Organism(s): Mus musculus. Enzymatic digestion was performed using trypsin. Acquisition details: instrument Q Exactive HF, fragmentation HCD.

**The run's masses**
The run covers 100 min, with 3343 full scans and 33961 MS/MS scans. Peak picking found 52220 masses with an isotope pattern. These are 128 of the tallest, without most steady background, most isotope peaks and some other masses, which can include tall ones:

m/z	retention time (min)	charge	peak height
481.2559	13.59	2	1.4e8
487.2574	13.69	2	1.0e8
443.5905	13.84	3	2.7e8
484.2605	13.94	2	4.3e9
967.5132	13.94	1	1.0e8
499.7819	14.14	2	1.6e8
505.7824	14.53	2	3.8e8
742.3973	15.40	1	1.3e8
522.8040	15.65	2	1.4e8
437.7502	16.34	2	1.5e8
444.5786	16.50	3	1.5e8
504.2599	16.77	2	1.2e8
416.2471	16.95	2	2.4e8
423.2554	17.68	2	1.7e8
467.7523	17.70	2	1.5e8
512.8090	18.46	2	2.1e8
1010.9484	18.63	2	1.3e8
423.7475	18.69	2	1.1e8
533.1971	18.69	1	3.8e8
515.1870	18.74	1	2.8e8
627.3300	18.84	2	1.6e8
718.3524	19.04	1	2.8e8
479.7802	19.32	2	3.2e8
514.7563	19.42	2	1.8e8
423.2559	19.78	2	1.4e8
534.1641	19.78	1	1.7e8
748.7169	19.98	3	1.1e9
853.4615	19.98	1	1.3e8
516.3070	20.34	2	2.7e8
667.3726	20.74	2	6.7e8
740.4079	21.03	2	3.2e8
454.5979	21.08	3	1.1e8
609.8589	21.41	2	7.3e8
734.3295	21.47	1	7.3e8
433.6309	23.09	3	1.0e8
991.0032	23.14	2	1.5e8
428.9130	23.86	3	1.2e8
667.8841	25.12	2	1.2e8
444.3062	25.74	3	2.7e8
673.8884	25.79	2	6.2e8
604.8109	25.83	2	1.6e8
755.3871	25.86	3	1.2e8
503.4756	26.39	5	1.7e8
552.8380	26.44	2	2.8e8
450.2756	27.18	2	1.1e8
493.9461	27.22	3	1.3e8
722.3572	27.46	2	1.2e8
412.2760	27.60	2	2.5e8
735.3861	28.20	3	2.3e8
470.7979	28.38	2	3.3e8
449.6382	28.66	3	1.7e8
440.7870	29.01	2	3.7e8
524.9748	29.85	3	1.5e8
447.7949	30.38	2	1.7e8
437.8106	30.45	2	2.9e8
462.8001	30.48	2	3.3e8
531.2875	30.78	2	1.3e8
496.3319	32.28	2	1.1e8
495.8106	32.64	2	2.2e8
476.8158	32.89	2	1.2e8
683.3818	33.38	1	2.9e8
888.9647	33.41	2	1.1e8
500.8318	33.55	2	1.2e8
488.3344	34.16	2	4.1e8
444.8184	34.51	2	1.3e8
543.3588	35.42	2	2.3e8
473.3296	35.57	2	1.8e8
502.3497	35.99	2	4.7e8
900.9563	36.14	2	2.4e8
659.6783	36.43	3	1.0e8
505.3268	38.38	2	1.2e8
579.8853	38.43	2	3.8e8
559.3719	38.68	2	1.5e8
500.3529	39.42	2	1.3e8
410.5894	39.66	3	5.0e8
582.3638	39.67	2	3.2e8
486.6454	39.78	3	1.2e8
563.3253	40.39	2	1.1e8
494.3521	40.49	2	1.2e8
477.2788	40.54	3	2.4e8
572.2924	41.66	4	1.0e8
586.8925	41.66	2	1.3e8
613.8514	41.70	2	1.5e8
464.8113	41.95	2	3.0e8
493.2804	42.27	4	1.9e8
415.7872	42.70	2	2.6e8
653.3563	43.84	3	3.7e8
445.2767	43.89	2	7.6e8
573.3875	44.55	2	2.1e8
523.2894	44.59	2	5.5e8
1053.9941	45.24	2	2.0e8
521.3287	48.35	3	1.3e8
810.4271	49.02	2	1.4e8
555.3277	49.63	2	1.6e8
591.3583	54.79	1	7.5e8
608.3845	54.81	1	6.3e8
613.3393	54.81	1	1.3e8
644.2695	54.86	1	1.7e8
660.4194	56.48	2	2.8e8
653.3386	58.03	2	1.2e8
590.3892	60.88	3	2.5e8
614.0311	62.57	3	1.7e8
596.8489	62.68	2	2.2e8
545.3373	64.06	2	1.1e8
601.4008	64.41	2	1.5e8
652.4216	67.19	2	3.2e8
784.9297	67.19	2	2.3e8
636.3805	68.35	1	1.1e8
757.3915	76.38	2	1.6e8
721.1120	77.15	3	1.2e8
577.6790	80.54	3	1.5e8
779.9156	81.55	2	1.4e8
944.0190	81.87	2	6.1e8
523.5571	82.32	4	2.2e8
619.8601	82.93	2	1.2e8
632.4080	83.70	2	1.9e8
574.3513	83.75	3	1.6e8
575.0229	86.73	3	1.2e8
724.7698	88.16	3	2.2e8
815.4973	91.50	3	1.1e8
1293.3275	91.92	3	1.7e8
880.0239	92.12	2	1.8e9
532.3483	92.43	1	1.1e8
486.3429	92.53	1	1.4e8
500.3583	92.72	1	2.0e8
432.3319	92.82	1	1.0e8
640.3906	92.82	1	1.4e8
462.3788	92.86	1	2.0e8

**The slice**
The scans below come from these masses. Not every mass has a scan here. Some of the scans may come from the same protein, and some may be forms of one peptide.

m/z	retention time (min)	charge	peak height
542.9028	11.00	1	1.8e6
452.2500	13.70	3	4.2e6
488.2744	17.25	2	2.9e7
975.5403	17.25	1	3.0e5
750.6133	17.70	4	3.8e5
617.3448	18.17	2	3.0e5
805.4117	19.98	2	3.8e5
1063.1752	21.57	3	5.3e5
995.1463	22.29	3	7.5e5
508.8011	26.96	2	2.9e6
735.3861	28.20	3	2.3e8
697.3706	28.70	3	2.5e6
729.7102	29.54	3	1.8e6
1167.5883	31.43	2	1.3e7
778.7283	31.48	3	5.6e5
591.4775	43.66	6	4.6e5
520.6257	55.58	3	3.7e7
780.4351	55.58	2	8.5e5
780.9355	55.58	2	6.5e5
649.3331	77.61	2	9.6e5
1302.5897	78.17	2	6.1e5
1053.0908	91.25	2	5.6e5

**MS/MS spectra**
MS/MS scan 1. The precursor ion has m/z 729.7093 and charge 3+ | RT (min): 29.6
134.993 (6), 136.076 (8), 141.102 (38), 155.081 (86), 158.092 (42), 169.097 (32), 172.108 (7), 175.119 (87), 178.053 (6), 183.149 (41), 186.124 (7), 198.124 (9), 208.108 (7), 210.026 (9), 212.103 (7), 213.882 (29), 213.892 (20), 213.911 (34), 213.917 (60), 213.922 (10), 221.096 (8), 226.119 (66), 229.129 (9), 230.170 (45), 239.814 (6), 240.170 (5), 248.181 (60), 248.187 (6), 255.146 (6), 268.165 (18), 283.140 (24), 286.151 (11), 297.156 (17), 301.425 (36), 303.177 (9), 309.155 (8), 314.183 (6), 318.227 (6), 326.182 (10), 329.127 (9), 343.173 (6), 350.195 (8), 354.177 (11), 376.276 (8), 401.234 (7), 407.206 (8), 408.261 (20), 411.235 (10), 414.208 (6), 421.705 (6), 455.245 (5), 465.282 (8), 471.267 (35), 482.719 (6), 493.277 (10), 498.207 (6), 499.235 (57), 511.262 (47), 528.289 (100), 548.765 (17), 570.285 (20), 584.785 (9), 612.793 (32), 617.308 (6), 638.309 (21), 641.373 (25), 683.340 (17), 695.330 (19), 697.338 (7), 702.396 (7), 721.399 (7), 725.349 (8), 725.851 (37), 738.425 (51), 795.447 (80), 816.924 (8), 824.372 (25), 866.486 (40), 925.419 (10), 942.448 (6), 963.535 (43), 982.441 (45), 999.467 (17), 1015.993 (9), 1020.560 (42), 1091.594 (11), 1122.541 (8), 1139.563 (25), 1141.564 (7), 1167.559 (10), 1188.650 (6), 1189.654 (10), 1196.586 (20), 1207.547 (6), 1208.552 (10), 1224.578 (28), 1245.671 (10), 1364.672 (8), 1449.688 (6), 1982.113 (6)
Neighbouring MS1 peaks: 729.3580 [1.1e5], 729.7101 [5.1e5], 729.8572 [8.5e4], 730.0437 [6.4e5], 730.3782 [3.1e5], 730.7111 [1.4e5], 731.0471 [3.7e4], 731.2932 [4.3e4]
Fragment ions: y1 at 175.12, y3 at 303.18, y5 at 471.27, y6 at 528.29, y7 at 641.37, y8 at 738.43, y9 at 795.45, y10 at 866.49, y11 at 963.54, y12 at 1020.56, y13 at 1091.59, y14 at 1188.65, y15 at 1245.67, b3 at 499.24, b7 at 942.45, b8 at 999.47, b9^2+ at 548.77, b10 at 1167.56, b11 at 1224.58, b11^2+ at 612.79, b14 at 1449.69, b14^2+ at 725.35, y1-17 at 158.09, y2-17 at 229.13, y3-17 at 286.15, y6-17 at 511.26, y8-17 at 721.40, b4-17 at 638.31, b5-17 at 695.33, b6-17 at 824.37, b7-17 at 925.42, b8-17 at 982.44, b11-17 at 1207.55, a10 at 1139.56, a11 at 1196.59, int PA-28 at 141.10, int GP at 155.08, int PA at 169.10, int GPA at 226.12, int GPI at 268.17, int GPAG at 283.14, int AGPA at 297.16, int RGE at 343.17, int PAGPIG at 493.28, cleaved tag at 230.17
Top candidate: (tmt)-N(-nh3)GDRGETGPAGPAGPIGPAGAR [likely]
Protein: Collagen alpha-1(I) chain (Col1a1, P11087), if the peptide is right

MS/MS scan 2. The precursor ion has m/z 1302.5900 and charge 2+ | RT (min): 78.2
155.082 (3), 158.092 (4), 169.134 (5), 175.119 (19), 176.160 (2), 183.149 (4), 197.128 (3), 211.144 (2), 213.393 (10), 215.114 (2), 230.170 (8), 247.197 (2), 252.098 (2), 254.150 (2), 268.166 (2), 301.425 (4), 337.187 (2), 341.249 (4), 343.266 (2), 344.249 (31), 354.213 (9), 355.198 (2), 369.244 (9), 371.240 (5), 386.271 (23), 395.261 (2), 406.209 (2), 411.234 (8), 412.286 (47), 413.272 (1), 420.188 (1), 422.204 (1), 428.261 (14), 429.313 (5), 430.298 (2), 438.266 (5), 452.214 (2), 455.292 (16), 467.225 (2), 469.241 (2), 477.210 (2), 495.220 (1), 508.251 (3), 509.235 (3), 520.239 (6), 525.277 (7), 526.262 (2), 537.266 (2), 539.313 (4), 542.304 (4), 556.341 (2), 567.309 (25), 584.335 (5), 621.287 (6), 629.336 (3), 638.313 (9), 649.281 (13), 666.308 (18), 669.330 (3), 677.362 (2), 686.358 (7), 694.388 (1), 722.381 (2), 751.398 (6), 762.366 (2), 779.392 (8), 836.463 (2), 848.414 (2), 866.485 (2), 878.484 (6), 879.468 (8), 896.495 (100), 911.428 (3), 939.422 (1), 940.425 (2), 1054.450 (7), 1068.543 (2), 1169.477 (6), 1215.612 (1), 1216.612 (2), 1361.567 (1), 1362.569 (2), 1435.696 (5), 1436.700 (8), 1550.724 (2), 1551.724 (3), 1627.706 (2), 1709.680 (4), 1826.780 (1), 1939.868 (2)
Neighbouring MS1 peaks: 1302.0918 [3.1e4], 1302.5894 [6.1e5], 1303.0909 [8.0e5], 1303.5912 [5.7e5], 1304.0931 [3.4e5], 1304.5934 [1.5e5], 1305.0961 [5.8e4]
Fragment ions: y1 at 175.12, y3 at 371.24, y4 at 428.26, y5 at 542.30, y6 at 629.34, y7 at 686.36, y9 at 896.50, y11 at 1068.54, y12 at 1215.61, y14 at 1435.70, y15 at 1550.72, b1 at 386.27, b2 at 537.27, b3 at 666.31, b4 at 779.39, b5 at 939.42, b6 at 1054.45, b7 at 1169.48, y1-17 at 158.09, y3-17 at 354.21, y4-17 at 411.23, y5-17 at 525.28, y7-17 at 669.33, y9-18 at 878.48, y9-17 at 879.47, y11-17^2+ at 526.26, b2-17 at 520.24, b3-17 at 649.28, b4-17 at 762.37, a3 at 638.31, a4 at 751.40, a5 at 911.43, int GP at 155.08, int PV-28 at 169.13, int PL-28 at 183.15, int PV at 197.13, int PL at 211.14, int GPV at 254.15, int PLG at 268.17, int PLGS at 355.20, int PLGSN at 469.24, cleaved tag at 230.17, b5 isotope at 940.43, y12 isotope at 1216.61, y14 isotope at 1436.70, y15 isotope at 1551.72
Top candidate: (tmt)-RC(triox)ELC(cam)DDGYFGDPLGSNGPVR [probable]
Protein: Laminin subunit gamma-1 (Lamc1, P02468)

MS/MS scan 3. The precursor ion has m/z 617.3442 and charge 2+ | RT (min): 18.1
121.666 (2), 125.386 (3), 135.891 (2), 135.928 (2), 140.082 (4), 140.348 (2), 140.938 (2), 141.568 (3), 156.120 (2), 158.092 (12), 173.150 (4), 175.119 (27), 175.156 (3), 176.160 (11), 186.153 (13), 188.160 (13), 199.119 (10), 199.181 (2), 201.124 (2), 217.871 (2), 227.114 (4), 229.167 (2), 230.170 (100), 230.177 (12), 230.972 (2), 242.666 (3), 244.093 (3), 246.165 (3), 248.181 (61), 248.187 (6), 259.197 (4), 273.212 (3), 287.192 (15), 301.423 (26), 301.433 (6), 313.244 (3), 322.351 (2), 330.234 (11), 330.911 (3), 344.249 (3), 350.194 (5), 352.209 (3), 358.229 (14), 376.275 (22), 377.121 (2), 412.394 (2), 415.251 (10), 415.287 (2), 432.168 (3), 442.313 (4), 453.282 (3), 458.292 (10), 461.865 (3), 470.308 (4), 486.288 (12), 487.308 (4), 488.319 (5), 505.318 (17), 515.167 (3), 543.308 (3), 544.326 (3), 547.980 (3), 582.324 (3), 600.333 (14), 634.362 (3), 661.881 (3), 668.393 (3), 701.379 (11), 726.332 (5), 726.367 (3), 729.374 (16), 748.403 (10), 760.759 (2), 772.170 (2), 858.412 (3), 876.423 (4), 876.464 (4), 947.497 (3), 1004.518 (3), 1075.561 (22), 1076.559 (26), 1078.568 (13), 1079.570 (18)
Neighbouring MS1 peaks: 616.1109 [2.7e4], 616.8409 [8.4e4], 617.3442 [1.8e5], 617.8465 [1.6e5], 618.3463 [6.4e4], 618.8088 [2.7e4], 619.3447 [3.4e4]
Fragment ions: y1 at 376.28, y2 at 505.32, y3 at 634.36, y5 at 748.40, y7 at 876.46, y8 at 947.50, b1 at 287.19, b2 at 358.23, b3 at 415.25, b4 at 486.29, b5 at 543.31, b6 at 600.33, b7 at 729.37, b8 at 858.41, y2-18 at 487.31, b6-18 at 582.32, a1 at 259.20, a2 at 330.23, a4 at 458.29, a7 at 701.38, int GGE at 244.09, cleaved tag at 230.17
Top candidate: (tmt)-GAGAGGEEK(tmt) [confident]
Protein: Forkhead box protein G1 (Foxg1, Q60987)

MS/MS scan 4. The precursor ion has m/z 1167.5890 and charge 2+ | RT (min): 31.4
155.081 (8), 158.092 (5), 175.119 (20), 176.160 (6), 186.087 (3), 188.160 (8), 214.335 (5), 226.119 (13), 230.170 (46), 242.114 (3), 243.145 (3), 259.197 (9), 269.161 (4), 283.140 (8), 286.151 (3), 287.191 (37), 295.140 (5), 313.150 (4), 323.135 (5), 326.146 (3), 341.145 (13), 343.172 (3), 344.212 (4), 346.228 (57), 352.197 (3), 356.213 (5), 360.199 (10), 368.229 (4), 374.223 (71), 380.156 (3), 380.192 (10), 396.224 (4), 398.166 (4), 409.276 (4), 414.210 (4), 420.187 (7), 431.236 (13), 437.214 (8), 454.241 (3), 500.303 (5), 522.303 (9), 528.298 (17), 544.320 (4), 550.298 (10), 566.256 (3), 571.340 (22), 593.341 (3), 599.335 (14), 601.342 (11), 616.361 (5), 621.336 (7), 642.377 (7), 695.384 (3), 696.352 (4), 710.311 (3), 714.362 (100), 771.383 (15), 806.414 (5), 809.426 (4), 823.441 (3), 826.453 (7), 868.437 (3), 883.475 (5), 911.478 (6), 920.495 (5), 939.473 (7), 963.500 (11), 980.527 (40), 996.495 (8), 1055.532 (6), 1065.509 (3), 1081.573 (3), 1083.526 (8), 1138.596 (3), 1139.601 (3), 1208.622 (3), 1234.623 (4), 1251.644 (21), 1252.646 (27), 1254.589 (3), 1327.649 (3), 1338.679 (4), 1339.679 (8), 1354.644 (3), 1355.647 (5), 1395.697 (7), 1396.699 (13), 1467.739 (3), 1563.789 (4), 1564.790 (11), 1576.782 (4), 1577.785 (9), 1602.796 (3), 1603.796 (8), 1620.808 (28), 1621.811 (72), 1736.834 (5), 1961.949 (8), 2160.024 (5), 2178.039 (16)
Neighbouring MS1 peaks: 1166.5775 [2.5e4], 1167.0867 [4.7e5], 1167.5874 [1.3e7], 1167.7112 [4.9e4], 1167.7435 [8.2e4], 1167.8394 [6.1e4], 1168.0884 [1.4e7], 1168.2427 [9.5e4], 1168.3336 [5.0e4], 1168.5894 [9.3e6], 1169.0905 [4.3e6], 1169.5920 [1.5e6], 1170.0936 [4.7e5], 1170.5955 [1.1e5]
Fragment ions: y1 at 175.12, y3 at 360.20, y4 at 431.24, y5 at 544.32, y6 at 601.34, y8 at 826.45, y9 at 883.48, y10 at 980.53, y11 at 1081.57, y12 at 1138.60, y13 at 1251.64, y14 at 1338.68, y15 at 1395.70, y17 at 1563.79, y18 at 1620.81, b1 at 287.19, b2 at 374.22, b4 at 528.30, b5 at 599.34, b6 at 714.36, b7 at 771.38, b8 at 868.44, b9 at 939.47, b10 at 996.50, b11 at 1083.53, b14 at 1354.64, y1-17 at 158.09, y2-17 at 286.15, y3-17 at 343.17, y4-17 at 414.21, y8-17 at 809.43, y10-17 at 963.50, y13-17 at 1234.62, y18-18 at 1602.80, b2-18 at 356.21, b6-18 at 696.35, b11-18 at 1065.51, a1 at 259.20, a2 at 346.23, a4 at 500.30, a5 at 571.34, a9 at 911.48, a11 at 1055.53, int PG at 155.08, int QG at 186.09, int PQ at 226.12, int SPG at 242.11, int GPQ at 283.14, int SPGA at 313.15, int PGAD at 341.15, int PGPQ at 380.19, int PQGI at 396.22, int PGADG at 398.17, int PGPQG at 437.21, int PGPQGI at 550.30, cleaved tag at 230.17, y12 isotope at 1139.60, y13 isotope at 1252.65, b14 isotope at 1355.65
Top candidate: (tmt)-GSPGADGPAGSP(ox)GTPGPQGIAGQR [probable]
Protein: Collagen alpha-1(I) chain (Col1a1, P11087)

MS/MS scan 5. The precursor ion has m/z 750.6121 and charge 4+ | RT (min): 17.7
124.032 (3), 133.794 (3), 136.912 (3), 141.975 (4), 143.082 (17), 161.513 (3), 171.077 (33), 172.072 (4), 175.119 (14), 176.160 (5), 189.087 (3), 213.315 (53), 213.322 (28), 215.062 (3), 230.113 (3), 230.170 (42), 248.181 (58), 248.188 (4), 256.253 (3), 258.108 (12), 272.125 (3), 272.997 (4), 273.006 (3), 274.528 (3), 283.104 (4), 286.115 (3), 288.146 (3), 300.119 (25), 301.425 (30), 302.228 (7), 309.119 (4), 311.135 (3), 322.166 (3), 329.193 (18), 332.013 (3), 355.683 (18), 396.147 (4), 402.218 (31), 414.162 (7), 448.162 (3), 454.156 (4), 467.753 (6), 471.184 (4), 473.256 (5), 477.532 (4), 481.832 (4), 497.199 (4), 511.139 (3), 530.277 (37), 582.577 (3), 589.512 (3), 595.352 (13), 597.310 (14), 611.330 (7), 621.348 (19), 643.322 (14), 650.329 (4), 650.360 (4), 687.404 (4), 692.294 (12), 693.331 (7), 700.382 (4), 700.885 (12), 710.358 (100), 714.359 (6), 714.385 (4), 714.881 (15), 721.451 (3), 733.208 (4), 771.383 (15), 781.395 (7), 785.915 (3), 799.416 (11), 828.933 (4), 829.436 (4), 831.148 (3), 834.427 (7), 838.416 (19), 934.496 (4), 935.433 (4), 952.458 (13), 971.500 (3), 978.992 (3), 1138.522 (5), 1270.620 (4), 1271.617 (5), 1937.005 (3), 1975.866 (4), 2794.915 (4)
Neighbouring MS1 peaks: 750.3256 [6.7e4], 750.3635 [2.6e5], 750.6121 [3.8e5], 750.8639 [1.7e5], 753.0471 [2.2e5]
Fragment ions: y1 at 175.12, y3 at 329.19, b2 at 402.22, b3 at 473.26, b4 at 530.28, b5 at 643.32, b6 at 714.36, b7 at 771.38, b9^2+ at 621.35, b11^2+ at 714.39, b13^2+ at 799.42, y6-64 at 597.31, y7-64 at 710.36, y8-64 at 781.40, y9-64 at 838.42, y10-64 at 952.46, y12-64 at 1138.52, cleaved tag at 230.17
Top candidate: (tmt)-GDAGP(ox)AGP(ox)K(tmt)GEP(ox)GSP(ox)GENGAP(ox)GQM(ox)GPR [possible]
Protein: Collagen alpha-1(I) chain (Col1a1, P11087), if the peptide is right

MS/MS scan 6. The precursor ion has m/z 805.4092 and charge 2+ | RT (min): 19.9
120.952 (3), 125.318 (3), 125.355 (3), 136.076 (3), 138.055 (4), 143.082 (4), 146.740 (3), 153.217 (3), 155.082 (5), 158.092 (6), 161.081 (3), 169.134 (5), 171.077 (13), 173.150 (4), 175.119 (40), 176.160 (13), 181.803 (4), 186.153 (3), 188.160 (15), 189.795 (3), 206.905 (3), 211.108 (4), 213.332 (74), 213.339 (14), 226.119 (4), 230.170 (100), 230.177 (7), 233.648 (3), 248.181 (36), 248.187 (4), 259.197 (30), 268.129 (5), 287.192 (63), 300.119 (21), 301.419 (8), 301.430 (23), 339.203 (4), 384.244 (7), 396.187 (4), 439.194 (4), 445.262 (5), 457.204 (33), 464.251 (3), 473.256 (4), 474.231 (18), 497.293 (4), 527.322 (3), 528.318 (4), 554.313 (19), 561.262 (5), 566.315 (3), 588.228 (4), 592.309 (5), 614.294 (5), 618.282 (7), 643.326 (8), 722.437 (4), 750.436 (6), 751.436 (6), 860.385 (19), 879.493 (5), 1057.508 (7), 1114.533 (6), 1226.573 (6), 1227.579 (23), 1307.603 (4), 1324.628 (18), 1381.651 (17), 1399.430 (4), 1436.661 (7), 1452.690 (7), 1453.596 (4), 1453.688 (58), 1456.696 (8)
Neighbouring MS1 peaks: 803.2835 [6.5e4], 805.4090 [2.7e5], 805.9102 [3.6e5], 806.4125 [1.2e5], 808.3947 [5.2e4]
Fragment ions: y1 at 175.12, y4 at 474.23, y5 at 561.26, y6 at 618.28, y9 at 860.39, y13 at 1226.57, b1 at 287.19, b2 at 384.24, b3 at 497.29, b4 at 554.31, b6 at 750.44, y1-17 at 158.09, y4-17 at 457.20, a1 at 259.20, a6 at 722.44, int PP(ox)G at 268.13, int P(ox)GE at 300.12, int PP(ox)GPV at 464.25, cleaved tag at 230.17
Top candidate: (tmt)-GPP(ox)GPVGANGSP(ox)GER [likely]
Protein: a variant or close relative of Collagen alpha-1(I) chain (Col1a1, P11087), if the peptide is right

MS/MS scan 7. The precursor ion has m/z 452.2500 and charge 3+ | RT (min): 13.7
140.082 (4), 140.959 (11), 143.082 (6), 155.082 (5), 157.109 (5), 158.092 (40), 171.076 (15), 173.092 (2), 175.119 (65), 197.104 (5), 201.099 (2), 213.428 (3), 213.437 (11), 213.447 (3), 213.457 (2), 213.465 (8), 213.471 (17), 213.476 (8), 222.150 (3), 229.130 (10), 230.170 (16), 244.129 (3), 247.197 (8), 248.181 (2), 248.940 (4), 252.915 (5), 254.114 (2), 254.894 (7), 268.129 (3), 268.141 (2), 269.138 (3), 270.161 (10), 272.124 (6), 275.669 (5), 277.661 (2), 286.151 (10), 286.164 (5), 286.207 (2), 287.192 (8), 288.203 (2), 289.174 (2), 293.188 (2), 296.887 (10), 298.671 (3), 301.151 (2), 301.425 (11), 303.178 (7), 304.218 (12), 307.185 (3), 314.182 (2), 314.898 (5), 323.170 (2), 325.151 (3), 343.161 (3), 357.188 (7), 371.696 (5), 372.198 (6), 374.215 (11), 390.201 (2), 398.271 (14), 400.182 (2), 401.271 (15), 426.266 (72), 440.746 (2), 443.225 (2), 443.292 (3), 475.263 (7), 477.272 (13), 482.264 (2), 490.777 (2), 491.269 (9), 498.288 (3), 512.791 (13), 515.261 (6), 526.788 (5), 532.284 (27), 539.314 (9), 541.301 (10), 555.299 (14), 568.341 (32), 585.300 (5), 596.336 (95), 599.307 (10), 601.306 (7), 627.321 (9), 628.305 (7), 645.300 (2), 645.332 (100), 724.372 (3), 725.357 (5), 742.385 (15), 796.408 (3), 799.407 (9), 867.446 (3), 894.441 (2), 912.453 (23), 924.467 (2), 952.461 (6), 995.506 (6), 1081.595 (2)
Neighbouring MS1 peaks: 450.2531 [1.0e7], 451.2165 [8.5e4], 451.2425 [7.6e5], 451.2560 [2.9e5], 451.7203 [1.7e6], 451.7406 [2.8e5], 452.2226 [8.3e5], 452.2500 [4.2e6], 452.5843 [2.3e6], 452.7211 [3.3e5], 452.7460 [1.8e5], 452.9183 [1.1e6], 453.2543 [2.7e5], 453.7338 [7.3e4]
Fragment ions: y1 at 175.12, y3 at 303.18, y4 at 374.22, y5 at 475.26, y6 at 532.28, y7 at 645.33, y7^2+ at 323.17, y8 at 742.39, y8^2+ at 371.70, y9 at 799.41, y10 at 912.45, b1 at 287.19, b2 at 443.29, b2^2+ at 222.15, b4^2+ at 307.19, b7^2+ at 440.75, b8^2+ at 491.27, b9^2+ at 526.79, b10^2+ at 555.30, y1-18 at 157.11, y1-17 at 158.09, y2-17 at 229.13, y3-17 at 286.15, y4-17 at 357.19, y6-17 at 515.26, y7-18 at 627.32, y7-17 at 628.31, y8-18 at 724.37, y8-17 at 725.36, y10-18 at 894.44, b2-17 at 426.27, b3-17 at 539.31, b3-17^2+ at 270.16, b4-17 at 596.34, b4-17^2+ at 298.67, b8-18^2+ at 482.26, int P(ox)G-28 at 143.08, int GP at 155.08, int P(ox)G at 171.08, int TA at 173.09, int P(ox)GT-18 at 254.11, int P(ox)GP at 268.13, int P(ox)GT at 272.12, int TAGA at 301.15, int GPP(ox)G at 325.15, int P(ox)GTA at 343.16, int P(ox)GTAG at 400.18, cleaved tag at 230.17
Top candidate: (tmt)-GRP(ox)GPP(ox)GTAGAR [probable]
Protein: Collagen alpha-1(I) chain (Col1a1, P11087)

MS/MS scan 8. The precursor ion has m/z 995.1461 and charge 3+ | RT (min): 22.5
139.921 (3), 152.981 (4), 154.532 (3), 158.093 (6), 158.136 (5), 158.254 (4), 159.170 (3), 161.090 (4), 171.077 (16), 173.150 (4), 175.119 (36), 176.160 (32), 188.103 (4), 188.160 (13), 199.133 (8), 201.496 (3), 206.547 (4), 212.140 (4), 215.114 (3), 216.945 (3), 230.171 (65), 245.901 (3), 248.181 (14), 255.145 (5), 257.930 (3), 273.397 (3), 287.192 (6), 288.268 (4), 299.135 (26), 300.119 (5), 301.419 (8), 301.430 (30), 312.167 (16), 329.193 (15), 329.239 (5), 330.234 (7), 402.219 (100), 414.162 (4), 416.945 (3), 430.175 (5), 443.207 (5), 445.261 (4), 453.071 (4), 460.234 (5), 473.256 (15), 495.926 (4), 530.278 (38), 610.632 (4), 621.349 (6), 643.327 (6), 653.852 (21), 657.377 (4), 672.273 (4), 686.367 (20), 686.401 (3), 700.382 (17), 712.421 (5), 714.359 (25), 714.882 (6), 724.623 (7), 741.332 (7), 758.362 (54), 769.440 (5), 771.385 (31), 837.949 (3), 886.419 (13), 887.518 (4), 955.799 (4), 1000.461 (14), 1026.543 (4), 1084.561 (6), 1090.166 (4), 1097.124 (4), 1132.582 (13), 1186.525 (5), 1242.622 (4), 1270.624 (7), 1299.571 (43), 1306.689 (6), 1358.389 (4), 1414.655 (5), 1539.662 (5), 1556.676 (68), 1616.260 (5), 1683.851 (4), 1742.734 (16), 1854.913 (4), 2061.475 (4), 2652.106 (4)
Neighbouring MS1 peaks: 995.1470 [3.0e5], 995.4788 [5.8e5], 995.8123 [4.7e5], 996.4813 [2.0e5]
Fragment ions: y1 at 175.12, y3 at 329.19, y4 at 460.23, y7 at 758.36, y9 at 886.42, y10 at 1000.46, y12 at 1186.53, y13 at 1299.57, y16 at 1556.68, y18 at 1742.73, b1 at 287.19, b2 at 402.22, b3 at 473.26, b4 at 530.28, b5 at 643.33, b6 at 714.36, b7 at 771.39, b9^2+ at 621.35, b16 at 1854.91, y1-17 at 158.09, y2-17 at 255.15, y3-17 at 312.17, y4-17 at 443.21, y7-17 at 741.33, y16-17 at 1539.66, a3 at 445.26, a6 at 686.37, int GP(ox) at 171.08, int P(ox)GQ at 299.14, int GEP(ox) at 300.12, int P(ox)GEN at 414.16, int P(ox)GQM at 430.18, int P(ox)K(tmt)GE at 657.38, int P(ox)AGP(ox)K(tmt) at 712.42, int P(ox)AGP(ox)K(tmt)G at 769.44, cleaved tag at 230.17
Top candidate: (tmt)-GDAGP(ox)AGP(ox)K(tmt)GEP(ox)GSP(ox)GENGAP(ox)GQMGPR [likely]
Protein: Collagen alpha-1(I) chain (Col1a1, P11087), if the peptide is right

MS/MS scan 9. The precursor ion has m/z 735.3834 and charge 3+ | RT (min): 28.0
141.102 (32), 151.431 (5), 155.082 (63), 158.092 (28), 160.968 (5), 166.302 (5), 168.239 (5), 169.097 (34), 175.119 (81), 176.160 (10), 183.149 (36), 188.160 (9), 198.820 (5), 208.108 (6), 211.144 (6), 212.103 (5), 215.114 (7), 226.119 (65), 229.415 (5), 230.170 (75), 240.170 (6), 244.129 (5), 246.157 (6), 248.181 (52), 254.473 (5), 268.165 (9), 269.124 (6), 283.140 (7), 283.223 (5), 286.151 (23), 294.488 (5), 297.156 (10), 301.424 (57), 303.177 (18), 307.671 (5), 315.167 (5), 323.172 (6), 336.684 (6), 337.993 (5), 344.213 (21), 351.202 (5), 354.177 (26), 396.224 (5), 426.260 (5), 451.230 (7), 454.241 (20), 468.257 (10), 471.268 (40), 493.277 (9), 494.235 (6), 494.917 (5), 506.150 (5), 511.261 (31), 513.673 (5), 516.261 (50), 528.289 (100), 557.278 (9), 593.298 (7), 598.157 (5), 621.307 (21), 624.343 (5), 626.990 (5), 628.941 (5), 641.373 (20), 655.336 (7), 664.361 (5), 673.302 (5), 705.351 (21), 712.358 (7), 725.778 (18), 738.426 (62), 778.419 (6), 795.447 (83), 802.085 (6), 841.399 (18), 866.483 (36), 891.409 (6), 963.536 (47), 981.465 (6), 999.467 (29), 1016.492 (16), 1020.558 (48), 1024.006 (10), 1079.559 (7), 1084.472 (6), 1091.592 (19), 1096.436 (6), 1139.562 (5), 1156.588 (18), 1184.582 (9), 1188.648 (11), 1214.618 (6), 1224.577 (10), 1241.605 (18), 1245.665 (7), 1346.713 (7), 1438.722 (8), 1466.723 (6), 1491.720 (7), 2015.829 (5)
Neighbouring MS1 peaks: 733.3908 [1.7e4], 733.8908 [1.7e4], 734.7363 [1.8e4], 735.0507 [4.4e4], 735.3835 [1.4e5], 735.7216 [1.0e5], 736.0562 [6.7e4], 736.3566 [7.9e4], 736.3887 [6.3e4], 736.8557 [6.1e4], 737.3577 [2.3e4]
Fragment ions: y1 at 175.12, y2 at 246.16, y3 at 303.18, y5 at 471.27, y6 at 528.29, y7 at 641.37, y8 at 738.43, y9 at 795.45, y10 at 866.48, y11 at 963.54, y12 at 1020.56, y13 at 1091.59, y14 at 1188.65, y15 at 1245.67, y16 at 1346.71, b1 at 344.21, b3 at 516.26, b4^2+ at 336.68, b8 at 1016.49, b9^2+ at 557.28, b10 at 1184.58, b11 at 1241.61, b11^2+ at 621.31, b13^2+ at 705.35, b14 at 1466.72, y1-17 at 158.09, y3-17 at 286.15, y5-17 at 454.24, y6-17 at 511.26, y7-17 at 624.34, y9-17 at 778.42, b4-17 at 655.34, b5-17 at 712.36, b6-17 at 841.40, b8-17 at 999.47, b11-17 at 1224.58, a10 at 1156.59, a14 at 1438.72, int PA-28 at 141.10, int GP at 155.08, int PA at 169.10, int PI-28 at 183.15, int PI at 211.14, int GPA at 226.12, int GPI at 268.17, int GPAG at 283.14, int AGPA at 297.16, int PAGP at 323.17, int PAGPAG at 451.23, int PAGPIG at 493.28, cleaved tag at 230.17
Top candidate: (tmt)-NGDRGETGPAGPAGPIGPAGAR [confident]
Protein: Collagen alpha-1(I) chain (Col1a1, P11087)

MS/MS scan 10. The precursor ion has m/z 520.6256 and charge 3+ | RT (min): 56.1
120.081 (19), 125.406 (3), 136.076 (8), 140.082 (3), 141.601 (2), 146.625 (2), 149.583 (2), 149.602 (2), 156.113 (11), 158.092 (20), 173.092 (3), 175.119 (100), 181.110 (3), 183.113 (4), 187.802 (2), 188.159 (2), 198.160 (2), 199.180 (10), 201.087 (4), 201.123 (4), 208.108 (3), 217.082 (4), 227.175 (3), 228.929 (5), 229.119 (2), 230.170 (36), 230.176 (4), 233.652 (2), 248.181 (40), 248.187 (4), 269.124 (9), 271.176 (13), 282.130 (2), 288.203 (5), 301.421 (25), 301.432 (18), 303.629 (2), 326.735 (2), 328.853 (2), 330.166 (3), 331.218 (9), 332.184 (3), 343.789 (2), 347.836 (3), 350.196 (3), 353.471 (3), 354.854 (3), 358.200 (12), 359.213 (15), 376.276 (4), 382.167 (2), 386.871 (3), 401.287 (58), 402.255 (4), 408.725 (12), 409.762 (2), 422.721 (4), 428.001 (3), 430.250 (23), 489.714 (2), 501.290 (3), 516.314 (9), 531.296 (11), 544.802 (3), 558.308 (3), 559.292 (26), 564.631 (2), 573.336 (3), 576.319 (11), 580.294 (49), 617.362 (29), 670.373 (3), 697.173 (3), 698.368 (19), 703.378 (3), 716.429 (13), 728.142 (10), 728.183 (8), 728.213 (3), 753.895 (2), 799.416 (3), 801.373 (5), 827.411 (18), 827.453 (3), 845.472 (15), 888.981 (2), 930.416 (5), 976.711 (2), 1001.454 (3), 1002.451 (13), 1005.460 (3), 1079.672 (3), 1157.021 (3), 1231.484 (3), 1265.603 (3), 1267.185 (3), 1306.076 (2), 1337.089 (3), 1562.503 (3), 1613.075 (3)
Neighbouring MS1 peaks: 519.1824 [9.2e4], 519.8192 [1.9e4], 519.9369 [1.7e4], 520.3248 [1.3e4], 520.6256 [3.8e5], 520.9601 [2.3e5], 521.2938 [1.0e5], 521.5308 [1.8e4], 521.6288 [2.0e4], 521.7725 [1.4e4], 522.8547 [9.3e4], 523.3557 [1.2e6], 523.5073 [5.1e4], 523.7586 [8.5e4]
Fragment ions: y1 at 175.12, y2 at 288.20, y3 at 401.29, y4 at 516.31, y5 at 617.36, y6 at 716.43, y7 at 845.47, y8^2+ at 501.29, b1 at 359.21, b2 at 430.25, b3 at 559.29, b4^2+ at 358.20, b5^2+ at 422.72, b8^2+ at 580.29, y1-17 at 158.09, y2-17 at 271.18, b4-17 at 698.37, b5-17 at 827.41, a1 at 331.22, a2 at 402.26, a3 at 531.30, int AE-28 at 173.09, int VT-18 at 183.11, int LL-28 at 199.18, int AE at 201.09, int VT at 201.12, int TD at 217.08, int LL at 227.18, int EV at 229.12, int EVT at 330.17, cleaved tag at 230.17
Top candidate: (tmt)-EAEREVTDLLR [confident]
Protein: Laminin subunit gamma-1 (Lamc1, P02468)

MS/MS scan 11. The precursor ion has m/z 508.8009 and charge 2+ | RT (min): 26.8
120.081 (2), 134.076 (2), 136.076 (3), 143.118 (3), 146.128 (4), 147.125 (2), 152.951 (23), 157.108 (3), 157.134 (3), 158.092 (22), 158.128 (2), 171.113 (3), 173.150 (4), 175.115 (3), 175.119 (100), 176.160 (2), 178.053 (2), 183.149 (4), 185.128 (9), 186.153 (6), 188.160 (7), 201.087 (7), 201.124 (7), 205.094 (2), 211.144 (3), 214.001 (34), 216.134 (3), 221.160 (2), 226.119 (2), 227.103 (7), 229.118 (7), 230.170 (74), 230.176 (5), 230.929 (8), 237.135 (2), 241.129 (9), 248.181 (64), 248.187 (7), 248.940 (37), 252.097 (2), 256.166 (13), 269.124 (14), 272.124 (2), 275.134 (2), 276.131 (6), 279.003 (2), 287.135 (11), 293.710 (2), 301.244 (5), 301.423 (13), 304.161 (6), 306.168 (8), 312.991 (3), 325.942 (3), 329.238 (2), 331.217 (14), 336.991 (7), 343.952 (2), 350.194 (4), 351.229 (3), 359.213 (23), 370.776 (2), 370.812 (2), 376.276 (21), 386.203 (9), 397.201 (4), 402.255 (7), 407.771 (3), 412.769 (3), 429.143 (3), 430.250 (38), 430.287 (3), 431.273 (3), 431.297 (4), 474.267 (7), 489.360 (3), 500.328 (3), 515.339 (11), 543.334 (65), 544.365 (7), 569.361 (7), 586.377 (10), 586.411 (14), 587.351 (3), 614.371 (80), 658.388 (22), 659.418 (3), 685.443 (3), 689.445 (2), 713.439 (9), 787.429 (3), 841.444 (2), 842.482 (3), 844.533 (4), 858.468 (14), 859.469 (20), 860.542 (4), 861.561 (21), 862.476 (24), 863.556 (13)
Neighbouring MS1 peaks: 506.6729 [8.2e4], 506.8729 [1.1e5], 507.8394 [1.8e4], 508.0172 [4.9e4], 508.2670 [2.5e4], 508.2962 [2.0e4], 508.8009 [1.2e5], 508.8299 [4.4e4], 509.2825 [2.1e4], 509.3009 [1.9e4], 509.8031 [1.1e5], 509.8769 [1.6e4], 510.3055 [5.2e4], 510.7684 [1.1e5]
Fragment ions: y1 at 175.12, y2 at 304.16, y4 at 474.27, y5 at 587.35, y6 at 658.39, b1 at 359.21, b2 at 430.25, b3 at 543.33, b4 at 614.37, b5 at 713.44, b6 at 842.48, y1-18 at 157.11, y1-17 at 158.09, y2-17 at 287.14, y3-17 at 386.20, a1 at 331.22, a2 at 402.26, a3 at 515.34, a4 at 586.38, a5 at 685.44, int ALA at 256.17, cleaved tag at 230.17
Top candidate: (tmt)-EALAVER [confident]
Protein: Lon protease homolog, mitochondrial (Lonp1, Q8CGK3)

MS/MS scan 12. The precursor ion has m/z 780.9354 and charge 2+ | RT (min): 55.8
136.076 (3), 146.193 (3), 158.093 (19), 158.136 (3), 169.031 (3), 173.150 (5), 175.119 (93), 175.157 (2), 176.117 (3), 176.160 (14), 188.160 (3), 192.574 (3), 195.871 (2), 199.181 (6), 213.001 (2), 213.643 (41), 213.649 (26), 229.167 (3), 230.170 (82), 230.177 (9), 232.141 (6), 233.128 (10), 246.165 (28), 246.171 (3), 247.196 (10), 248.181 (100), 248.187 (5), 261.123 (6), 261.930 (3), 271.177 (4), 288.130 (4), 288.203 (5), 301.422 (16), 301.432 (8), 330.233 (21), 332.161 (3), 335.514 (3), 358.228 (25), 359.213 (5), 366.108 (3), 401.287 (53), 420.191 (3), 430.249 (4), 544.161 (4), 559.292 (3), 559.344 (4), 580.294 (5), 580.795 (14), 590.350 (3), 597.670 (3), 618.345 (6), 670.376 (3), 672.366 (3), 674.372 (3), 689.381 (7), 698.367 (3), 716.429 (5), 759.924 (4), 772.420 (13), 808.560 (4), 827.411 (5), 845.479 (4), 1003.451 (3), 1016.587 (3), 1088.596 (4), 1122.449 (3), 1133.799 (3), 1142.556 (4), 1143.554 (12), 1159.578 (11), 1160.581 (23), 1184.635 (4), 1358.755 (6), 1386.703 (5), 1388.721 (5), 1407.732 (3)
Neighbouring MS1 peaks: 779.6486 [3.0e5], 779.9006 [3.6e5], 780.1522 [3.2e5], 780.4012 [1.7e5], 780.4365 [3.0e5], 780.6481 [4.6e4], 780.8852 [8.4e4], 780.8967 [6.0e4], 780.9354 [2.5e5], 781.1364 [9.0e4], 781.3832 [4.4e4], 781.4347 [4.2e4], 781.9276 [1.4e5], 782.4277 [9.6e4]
Fragment ions: y1 at 175.12, y2 at 288.20, y3 at 401.29, y6 at 716.43, y7 at 845.48, b1 at 359.21, b2 at 430.25, b3 at 559.29, b8 at 1159.58, b8^2+ at 580.29, y1-17 at 158.09, y2-17 at 271.18, y10-17 at 1184.64, b4-17 at 698.37, b5-17 at 827.41, b8-17 at 1142.56, cleaved tag at 230.17, b8^2+ isotope at 580.80, b8-17 isotope at 1143.55, b8 isotope at 1160.58
Top candidate: (tmt)-EAEREVTDLLR as its M+1 isotope [confident]
Protein: Laminin subunit gamma-1 (Lamc1, P02468)

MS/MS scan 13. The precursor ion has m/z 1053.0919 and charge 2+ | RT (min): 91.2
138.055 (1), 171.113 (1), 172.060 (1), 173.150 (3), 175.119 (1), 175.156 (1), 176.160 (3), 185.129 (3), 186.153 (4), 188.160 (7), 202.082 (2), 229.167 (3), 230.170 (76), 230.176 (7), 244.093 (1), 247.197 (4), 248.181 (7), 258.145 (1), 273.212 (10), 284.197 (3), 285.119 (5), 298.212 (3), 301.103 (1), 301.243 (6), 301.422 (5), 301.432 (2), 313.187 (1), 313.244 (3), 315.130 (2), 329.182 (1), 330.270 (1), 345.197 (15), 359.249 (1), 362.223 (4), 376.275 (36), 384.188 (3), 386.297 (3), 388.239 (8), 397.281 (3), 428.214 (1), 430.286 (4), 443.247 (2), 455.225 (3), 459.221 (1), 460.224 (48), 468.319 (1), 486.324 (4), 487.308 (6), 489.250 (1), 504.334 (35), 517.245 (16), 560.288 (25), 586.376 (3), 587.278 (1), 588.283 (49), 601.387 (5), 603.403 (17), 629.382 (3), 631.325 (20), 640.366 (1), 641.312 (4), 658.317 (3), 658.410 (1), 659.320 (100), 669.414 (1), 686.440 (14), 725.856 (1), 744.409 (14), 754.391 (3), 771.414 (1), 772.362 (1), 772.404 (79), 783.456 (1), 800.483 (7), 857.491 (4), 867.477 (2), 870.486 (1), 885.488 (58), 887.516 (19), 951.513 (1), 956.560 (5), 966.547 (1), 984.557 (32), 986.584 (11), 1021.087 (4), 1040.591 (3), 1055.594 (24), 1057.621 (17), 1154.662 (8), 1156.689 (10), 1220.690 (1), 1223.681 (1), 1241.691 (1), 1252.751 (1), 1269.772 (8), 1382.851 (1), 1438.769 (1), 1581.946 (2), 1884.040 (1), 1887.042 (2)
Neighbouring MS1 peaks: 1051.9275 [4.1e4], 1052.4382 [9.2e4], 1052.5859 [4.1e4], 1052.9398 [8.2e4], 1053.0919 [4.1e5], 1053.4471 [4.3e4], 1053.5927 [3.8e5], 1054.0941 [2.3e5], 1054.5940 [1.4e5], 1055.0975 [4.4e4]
Fragment ions: y1 at 376.28, y2 at 504.33, y3 at 603.40, y6 at 951.51, y9 at 1220.69, b1 at 345.20, b2 at 460.22, b3 at 517.25, b4 at 588.28, b5 at 659.32, b6 at 772.40, b7 at 885.49, b8 at 984.56, b9 at 1055.59, b10 at 1154.66, b11 at 1241.69, y1-17 at 359.25, y2-18 at 486.32, y2-17 at 487.31, y3-17 at 586.38, y4-64 at 686.44, y5-64 at 800.48, y6-64 at 887.52, y7-64 at 986.58, y8-64 at 1057.62, y9-64 at 1156.69, y10-64 at 1269.77, y11-64 at 1382.85, y14-64 at 1581.95, b5-18 at 641.31, b6-18 at 754.39, b7-18 at 867.48, b8-18 at 966.55, b11-18 at 1223.68, b13-64 at 1438.77, a3 at 489.25, a4 at 560.29, a5 at 631.33, a6 at 744.41, a7 at 857.49, a8 at 956.56, parent-64^2+ at 1021.09, int VA at 171.11, int AI at 185.13, int SN at 202.08, int DGA at 244.09, int AVS at 258.15, int LVA at 284.20, int AIL at 298.21, int GAAI at 313.19, int DGAA at 315.13, int AILV at 397.28, cleaved tag at 230.17
Top candidate: (tmt)-DDGAAILVAVSNM(ox)VQK(tmt) [confident]
Protein: NADH-ubiquinone oxidoreductase 75 kDa subunit, mitochondrial (Ndufs1, Q91VD9)

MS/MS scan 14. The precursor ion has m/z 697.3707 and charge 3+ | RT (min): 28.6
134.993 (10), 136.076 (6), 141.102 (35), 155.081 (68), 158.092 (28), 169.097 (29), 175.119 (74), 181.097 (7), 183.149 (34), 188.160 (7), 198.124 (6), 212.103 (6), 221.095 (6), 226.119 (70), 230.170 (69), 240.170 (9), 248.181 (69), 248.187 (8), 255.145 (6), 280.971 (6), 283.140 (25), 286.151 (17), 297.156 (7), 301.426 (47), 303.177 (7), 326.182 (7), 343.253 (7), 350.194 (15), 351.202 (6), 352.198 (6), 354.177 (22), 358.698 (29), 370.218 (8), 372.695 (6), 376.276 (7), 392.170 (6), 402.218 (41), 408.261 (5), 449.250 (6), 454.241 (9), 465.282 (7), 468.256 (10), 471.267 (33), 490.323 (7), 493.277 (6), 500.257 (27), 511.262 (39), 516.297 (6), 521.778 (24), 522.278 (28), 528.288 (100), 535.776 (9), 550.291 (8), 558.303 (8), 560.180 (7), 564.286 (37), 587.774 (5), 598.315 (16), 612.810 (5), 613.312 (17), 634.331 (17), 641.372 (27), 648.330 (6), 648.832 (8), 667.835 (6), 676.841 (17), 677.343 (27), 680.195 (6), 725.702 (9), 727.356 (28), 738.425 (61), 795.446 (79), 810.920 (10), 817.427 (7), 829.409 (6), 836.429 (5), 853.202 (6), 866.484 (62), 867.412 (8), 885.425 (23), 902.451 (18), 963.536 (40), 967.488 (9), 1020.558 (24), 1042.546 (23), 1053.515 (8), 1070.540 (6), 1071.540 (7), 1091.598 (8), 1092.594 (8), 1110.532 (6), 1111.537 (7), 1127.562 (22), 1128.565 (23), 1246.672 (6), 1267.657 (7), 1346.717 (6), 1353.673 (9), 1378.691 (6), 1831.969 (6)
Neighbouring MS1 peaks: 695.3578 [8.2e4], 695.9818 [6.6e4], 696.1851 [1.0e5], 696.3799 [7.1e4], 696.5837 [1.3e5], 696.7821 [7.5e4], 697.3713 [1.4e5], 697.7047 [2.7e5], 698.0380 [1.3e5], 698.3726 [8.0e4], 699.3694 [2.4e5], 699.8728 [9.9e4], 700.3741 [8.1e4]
Compared with scan 9, this peptide measures about 114.04 Da lighter. Shared peaks include scan 9's y7, y8, y9, y10, y11, y12, y13 and y16. Shifted by that mass, divided by the ion's charge: that scan's b3 to 402.22 (b2 here), b8 to 902.45 (b7 here), b9^2+ to 500.26 (b8^2+ here), b10 to 1070.54 (b9 here), b11 to 1127.56 (b10 here).
Fragment ions: y1 at 175.12, y3 at 303.18, y5 at 471.27, y6 at 528.29, y7 at 641.37, y8 at 738.43, y9 at 795.45, y10 at 866.48, y11 at 963.54, y12 at 1020.56, y13 at 1091.60, y16 at 1346.72, b2 at 402.22, b5^2+ at 372.70, b7 at 902.45, b8^2+ at 500.26, b9 at 1070.54, b9^2+ at 535.78, b10 at 1127.56, b10^2+ at 564.29, b11^2+ at 612.81, b12^2+ at 648.33, b13^2+ at 676.84, y1-17 at 158.09, y3-17 at 286.15, y5-17 at 454.24, y6-17 at 511.26, y19-17^2+ at 836.43, b4-17 at 598.32, b5-17 at 727.36, b7-17 at 885.43, b9-17 at 1053.52, b10-17 at 1110.53, b13-18^2+ at 667.84, a9 at 1042.55, int PA-28 at 141.10, int GP at 155.08, int PA at 169.10, int GPA at 226.12, int GPAG at 283.14, int AGPA at 297.16, int PAGPIG at 493.28, cleaved tag at 230.17, b12^2+ isotope at 648.83, b13^2+ isotope at 677.34, b9 isotope at 1071.54, y13 isotope at 1092.59, b10-17 isotope at 1111.54, b10 isotope at 1128.57
Top candidate: (tmt)-GDRGETGPAGPAGPIGPAGAR [confident]
Protein: Collagen alpha-1(I) chain (Col1a1, P11087)

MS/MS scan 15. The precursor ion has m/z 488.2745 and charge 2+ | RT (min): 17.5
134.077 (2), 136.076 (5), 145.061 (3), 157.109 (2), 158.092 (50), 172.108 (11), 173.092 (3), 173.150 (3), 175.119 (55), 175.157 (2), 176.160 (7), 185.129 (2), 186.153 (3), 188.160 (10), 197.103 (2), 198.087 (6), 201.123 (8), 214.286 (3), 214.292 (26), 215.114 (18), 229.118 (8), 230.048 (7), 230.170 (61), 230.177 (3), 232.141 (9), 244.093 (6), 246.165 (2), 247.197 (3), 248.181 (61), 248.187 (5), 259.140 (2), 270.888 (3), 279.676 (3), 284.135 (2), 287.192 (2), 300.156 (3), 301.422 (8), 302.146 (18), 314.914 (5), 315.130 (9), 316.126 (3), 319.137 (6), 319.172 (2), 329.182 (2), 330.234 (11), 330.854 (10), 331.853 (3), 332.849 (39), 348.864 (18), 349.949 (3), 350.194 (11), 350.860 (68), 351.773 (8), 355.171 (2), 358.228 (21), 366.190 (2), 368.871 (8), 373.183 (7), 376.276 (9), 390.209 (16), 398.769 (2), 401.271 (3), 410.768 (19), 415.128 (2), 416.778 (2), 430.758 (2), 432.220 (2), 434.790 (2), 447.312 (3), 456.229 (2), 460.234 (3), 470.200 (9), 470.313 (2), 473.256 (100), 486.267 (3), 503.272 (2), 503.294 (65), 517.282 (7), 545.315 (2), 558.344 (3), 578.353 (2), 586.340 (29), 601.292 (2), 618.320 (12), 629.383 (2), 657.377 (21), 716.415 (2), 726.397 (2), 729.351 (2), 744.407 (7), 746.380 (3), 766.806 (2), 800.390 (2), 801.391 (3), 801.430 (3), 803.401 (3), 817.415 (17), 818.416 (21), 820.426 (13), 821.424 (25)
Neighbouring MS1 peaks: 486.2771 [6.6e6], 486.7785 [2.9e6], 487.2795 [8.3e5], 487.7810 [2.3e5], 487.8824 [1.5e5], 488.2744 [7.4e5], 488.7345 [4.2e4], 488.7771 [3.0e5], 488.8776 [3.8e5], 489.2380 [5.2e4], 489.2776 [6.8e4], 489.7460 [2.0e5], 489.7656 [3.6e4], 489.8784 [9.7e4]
Fragment ions: y1 at 175.12, y2 at 232.14, y3 at 319.17, y4 at 390.21, y5 at 503.29, y6 at 618.32, b1 at 358.23, b2 at 473.26, b3 at 586.34, b4 at 657.38, b5 at 744.41, b6 at 801.43, y1-18 at 157.11, y1-17 at 158.09, y2-17 at 215.11, y3-17 at 302.15, y4-17 at 373.18, y5-17 at 486.27, y6-17 at 601.29, b2-17 at 456.23, b5-18 at 726.40, a1 at 330.23, a3 at 558.34, a4 at 629.38, a5 at 716.42, int SG at 145.06, int IA at 185.13, int DI-28 at 201.12, int DI at 229.12, int DIA at 300.16, int IASG at 329.18, cleaved tag at 230.17
Top candidate: (tmt)-QDIASGR [confident]
Protein: NADH-ubiquinone oxidoreductase 75 kDa subunit, mitochondrial (Ndufs1, Q91VD9) (or a close relative)

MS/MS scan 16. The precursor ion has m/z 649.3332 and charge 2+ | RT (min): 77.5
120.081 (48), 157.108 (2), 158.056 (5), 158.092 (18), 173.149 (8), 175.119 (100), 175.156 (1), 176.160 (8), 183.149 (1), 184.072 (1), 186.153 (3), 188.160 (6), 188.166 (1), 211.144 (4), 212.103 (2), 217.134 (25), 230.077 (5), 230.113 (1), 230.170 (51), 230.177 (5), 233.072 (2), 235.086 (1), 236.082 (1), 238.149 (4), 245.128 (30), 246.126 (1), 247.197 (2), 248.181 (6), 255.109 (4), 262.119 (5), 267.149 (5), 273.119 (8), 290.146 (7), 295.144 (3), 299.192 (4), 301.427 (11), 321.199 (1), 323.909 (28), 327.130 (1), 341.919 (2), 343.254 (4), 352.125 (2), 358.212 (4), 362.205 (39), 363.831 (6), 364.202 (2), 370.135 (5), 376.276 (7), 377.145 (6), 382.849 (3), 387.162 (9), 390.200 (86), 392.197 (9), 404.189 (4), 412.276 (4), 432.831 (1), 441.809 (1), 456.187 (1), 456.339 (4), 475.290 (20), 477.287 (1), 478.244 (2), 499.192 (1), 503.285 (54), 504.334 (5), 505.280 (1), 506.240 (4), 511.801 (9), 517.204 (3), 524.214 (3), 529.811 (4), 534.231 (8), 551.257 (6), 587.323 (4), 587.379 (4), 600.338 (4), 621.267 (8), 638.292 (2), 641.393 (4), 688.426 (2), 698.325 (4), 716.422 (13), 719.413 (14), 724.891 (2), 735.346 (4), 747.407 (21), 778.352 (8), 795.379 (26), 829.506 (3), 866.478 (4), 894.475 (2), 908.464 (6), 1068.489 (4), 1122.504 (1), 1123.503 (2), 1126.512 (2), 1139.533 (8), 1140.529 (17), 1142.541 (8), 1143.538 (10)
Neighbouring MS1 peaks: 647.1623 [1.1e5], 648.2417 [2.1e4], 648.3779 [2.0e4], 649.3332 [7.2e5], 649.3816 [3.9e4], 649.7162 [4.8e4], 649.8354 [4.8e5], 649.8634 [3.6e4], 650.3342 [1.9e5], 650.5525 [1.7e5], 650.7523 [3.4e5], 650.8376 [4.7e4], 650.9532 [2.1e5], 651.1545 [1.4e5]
Fragment ions: y1 at 175.12, y2 at 290.15, y3 at 404.19, y4 at 551.26, y5 at 698.33, y6 at 795.38, y7 at 908.46, b1 at 390.20, b2 at 503.29, b3 at 600.34, b4 at 747.41, b5 at 894.48, y1-18 at 157.11, y1-17 at 158.09, y2-17 at 273.12, y3-17 at 387.16, y4-17 at 534.23, y6-17 at 778.35, a1 at 362.21, a2 at 475.29, a4 at 719.41, a5 at 866.48, int LP-28 at 183.15, int LP at 211.14, int PF-28 at 217.13, int ND at 230.08, int PF at 245.13, int FN at 262.12, int FF-28 at 267.15, int FF at 295.14, int LPF at 358.21, int FND at 377.15, int PFF at 392.20, int LPFF at 505.28, int PFFN at 506.24, int FFND at 524.21, int PFFND at 621.27, imm(F) at 120.08, cleaved tag at 230.17
Top candidate: (tmt)-C(cam)LPFFNDR [confident]
Protein: Laminin subunit gamma-1 (Lamc1, P02468)

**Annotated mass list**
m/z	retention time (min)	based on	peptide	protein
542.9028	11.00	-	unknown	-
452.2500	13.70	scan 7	(tmt)-GRP(ox)GPP(ox)GTAGAR	Col1a1
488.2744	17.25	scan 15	(tmt)-QDIASGR	Ndufs1 (or a close relative)
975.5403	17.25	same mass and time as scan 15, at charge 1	(tmt)-QDIASGR	Ndufs1 (or a close relative)
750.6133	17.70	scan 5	(tmt)-GDAGP(ox)AGP(ox)K(tmt)GEP(ox)GSP(ox)GENGAP(ox)GQM(ox)GPR (only a guess)	Col1a1, if the peptide is right
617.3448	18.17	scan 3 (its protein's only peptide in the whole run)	(tmt)-GAGAGGEEK(tmt)	Foxg1 (rests on one peptide)
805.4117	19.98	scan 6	(tmt)-GPP(ox)GPVGANGSP(ox)GER (uncertain)	a variant or close relative of Col1a1, if the peptide is right
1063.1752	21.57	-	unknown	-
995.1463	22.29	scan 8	(tmt)-GDAGP(ox)AGP(ox)K(tmt)GEP(ox)GSP(ox)GENGAP(ox)GQMGPR (uncertain)	Col1a1, if the peptide is right
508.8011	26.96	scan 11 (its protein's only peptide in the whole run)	(tmt)-EALAVER	Lonp1 (rests on one peptide)
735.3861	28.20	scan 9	(tmt)-NGDRGETGPAGPAGPIGPAGAR	Col1a1
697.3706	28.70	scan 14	(tmt)-GDRGETGPAGPAGPIGPAGAR	Col1a1
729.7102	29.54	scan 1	(tmt)-N(-nh3)GDRGETGPAGPAGPIGPAGAR (uncertain)	Col1a1, if the peptide is right
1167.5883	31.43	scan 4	(tmt)-GSPGADGPAGSP(ox)GTPGPQGIAGQR	Col1a1
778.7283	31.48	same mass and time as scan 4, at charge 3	(tmt)-GSPGADGPAGSP(ox)GTPGPQGIAGQR	Col1a1
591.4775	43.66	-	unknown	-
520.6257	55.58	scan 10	(tmt)-EAEREVTDLLR	Lamc1
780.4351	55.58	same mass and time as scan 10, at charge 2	(tmt)-EAEREVTDLLR	Lamc1
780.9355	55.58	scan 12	(tmt)-EAEREVTDLLR as its M+1 isotope	Lamc1
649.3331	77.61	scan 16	(tmt)-C(cam)LPFFNDR	Lamc1
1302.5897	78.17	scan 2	(tmt)-RC(triox)ELC(cam)DDGYFGDPLGSNGPVR	Lamc1
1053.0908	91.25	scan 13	(tmt)-DDGAAILVAVSNM(ox)VQK(tmt)	Ndufs1

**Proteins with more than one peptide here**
- Scans 2, 10, 12 and 16: 3 peptides of Laminin subunit gamma-1 (Lamc1, P02468). These scans cover residues 317-324, 801-821 and 1075-1085 of its 1607 residues.
- Scans 4, 7, 9 and 14: 4 peptides of Collagen alpha-1(I) chain (Col1a1, P11087). These scans cover residues 300-311, 924-947 and 1052-1073 of its 1453 residues. Scans 1, 5, 6 and 8 may belong here too.
- Scans 13 and 15: 2 peptides of NADH-ubiquinone oxidoreductase 75 kDa subunit, mitochondrial (Ndufs1, Q91VD9). These scans cover residues 453-459 and 484-499 of its 727 residues. 1 of the peptides could also come from a close relative.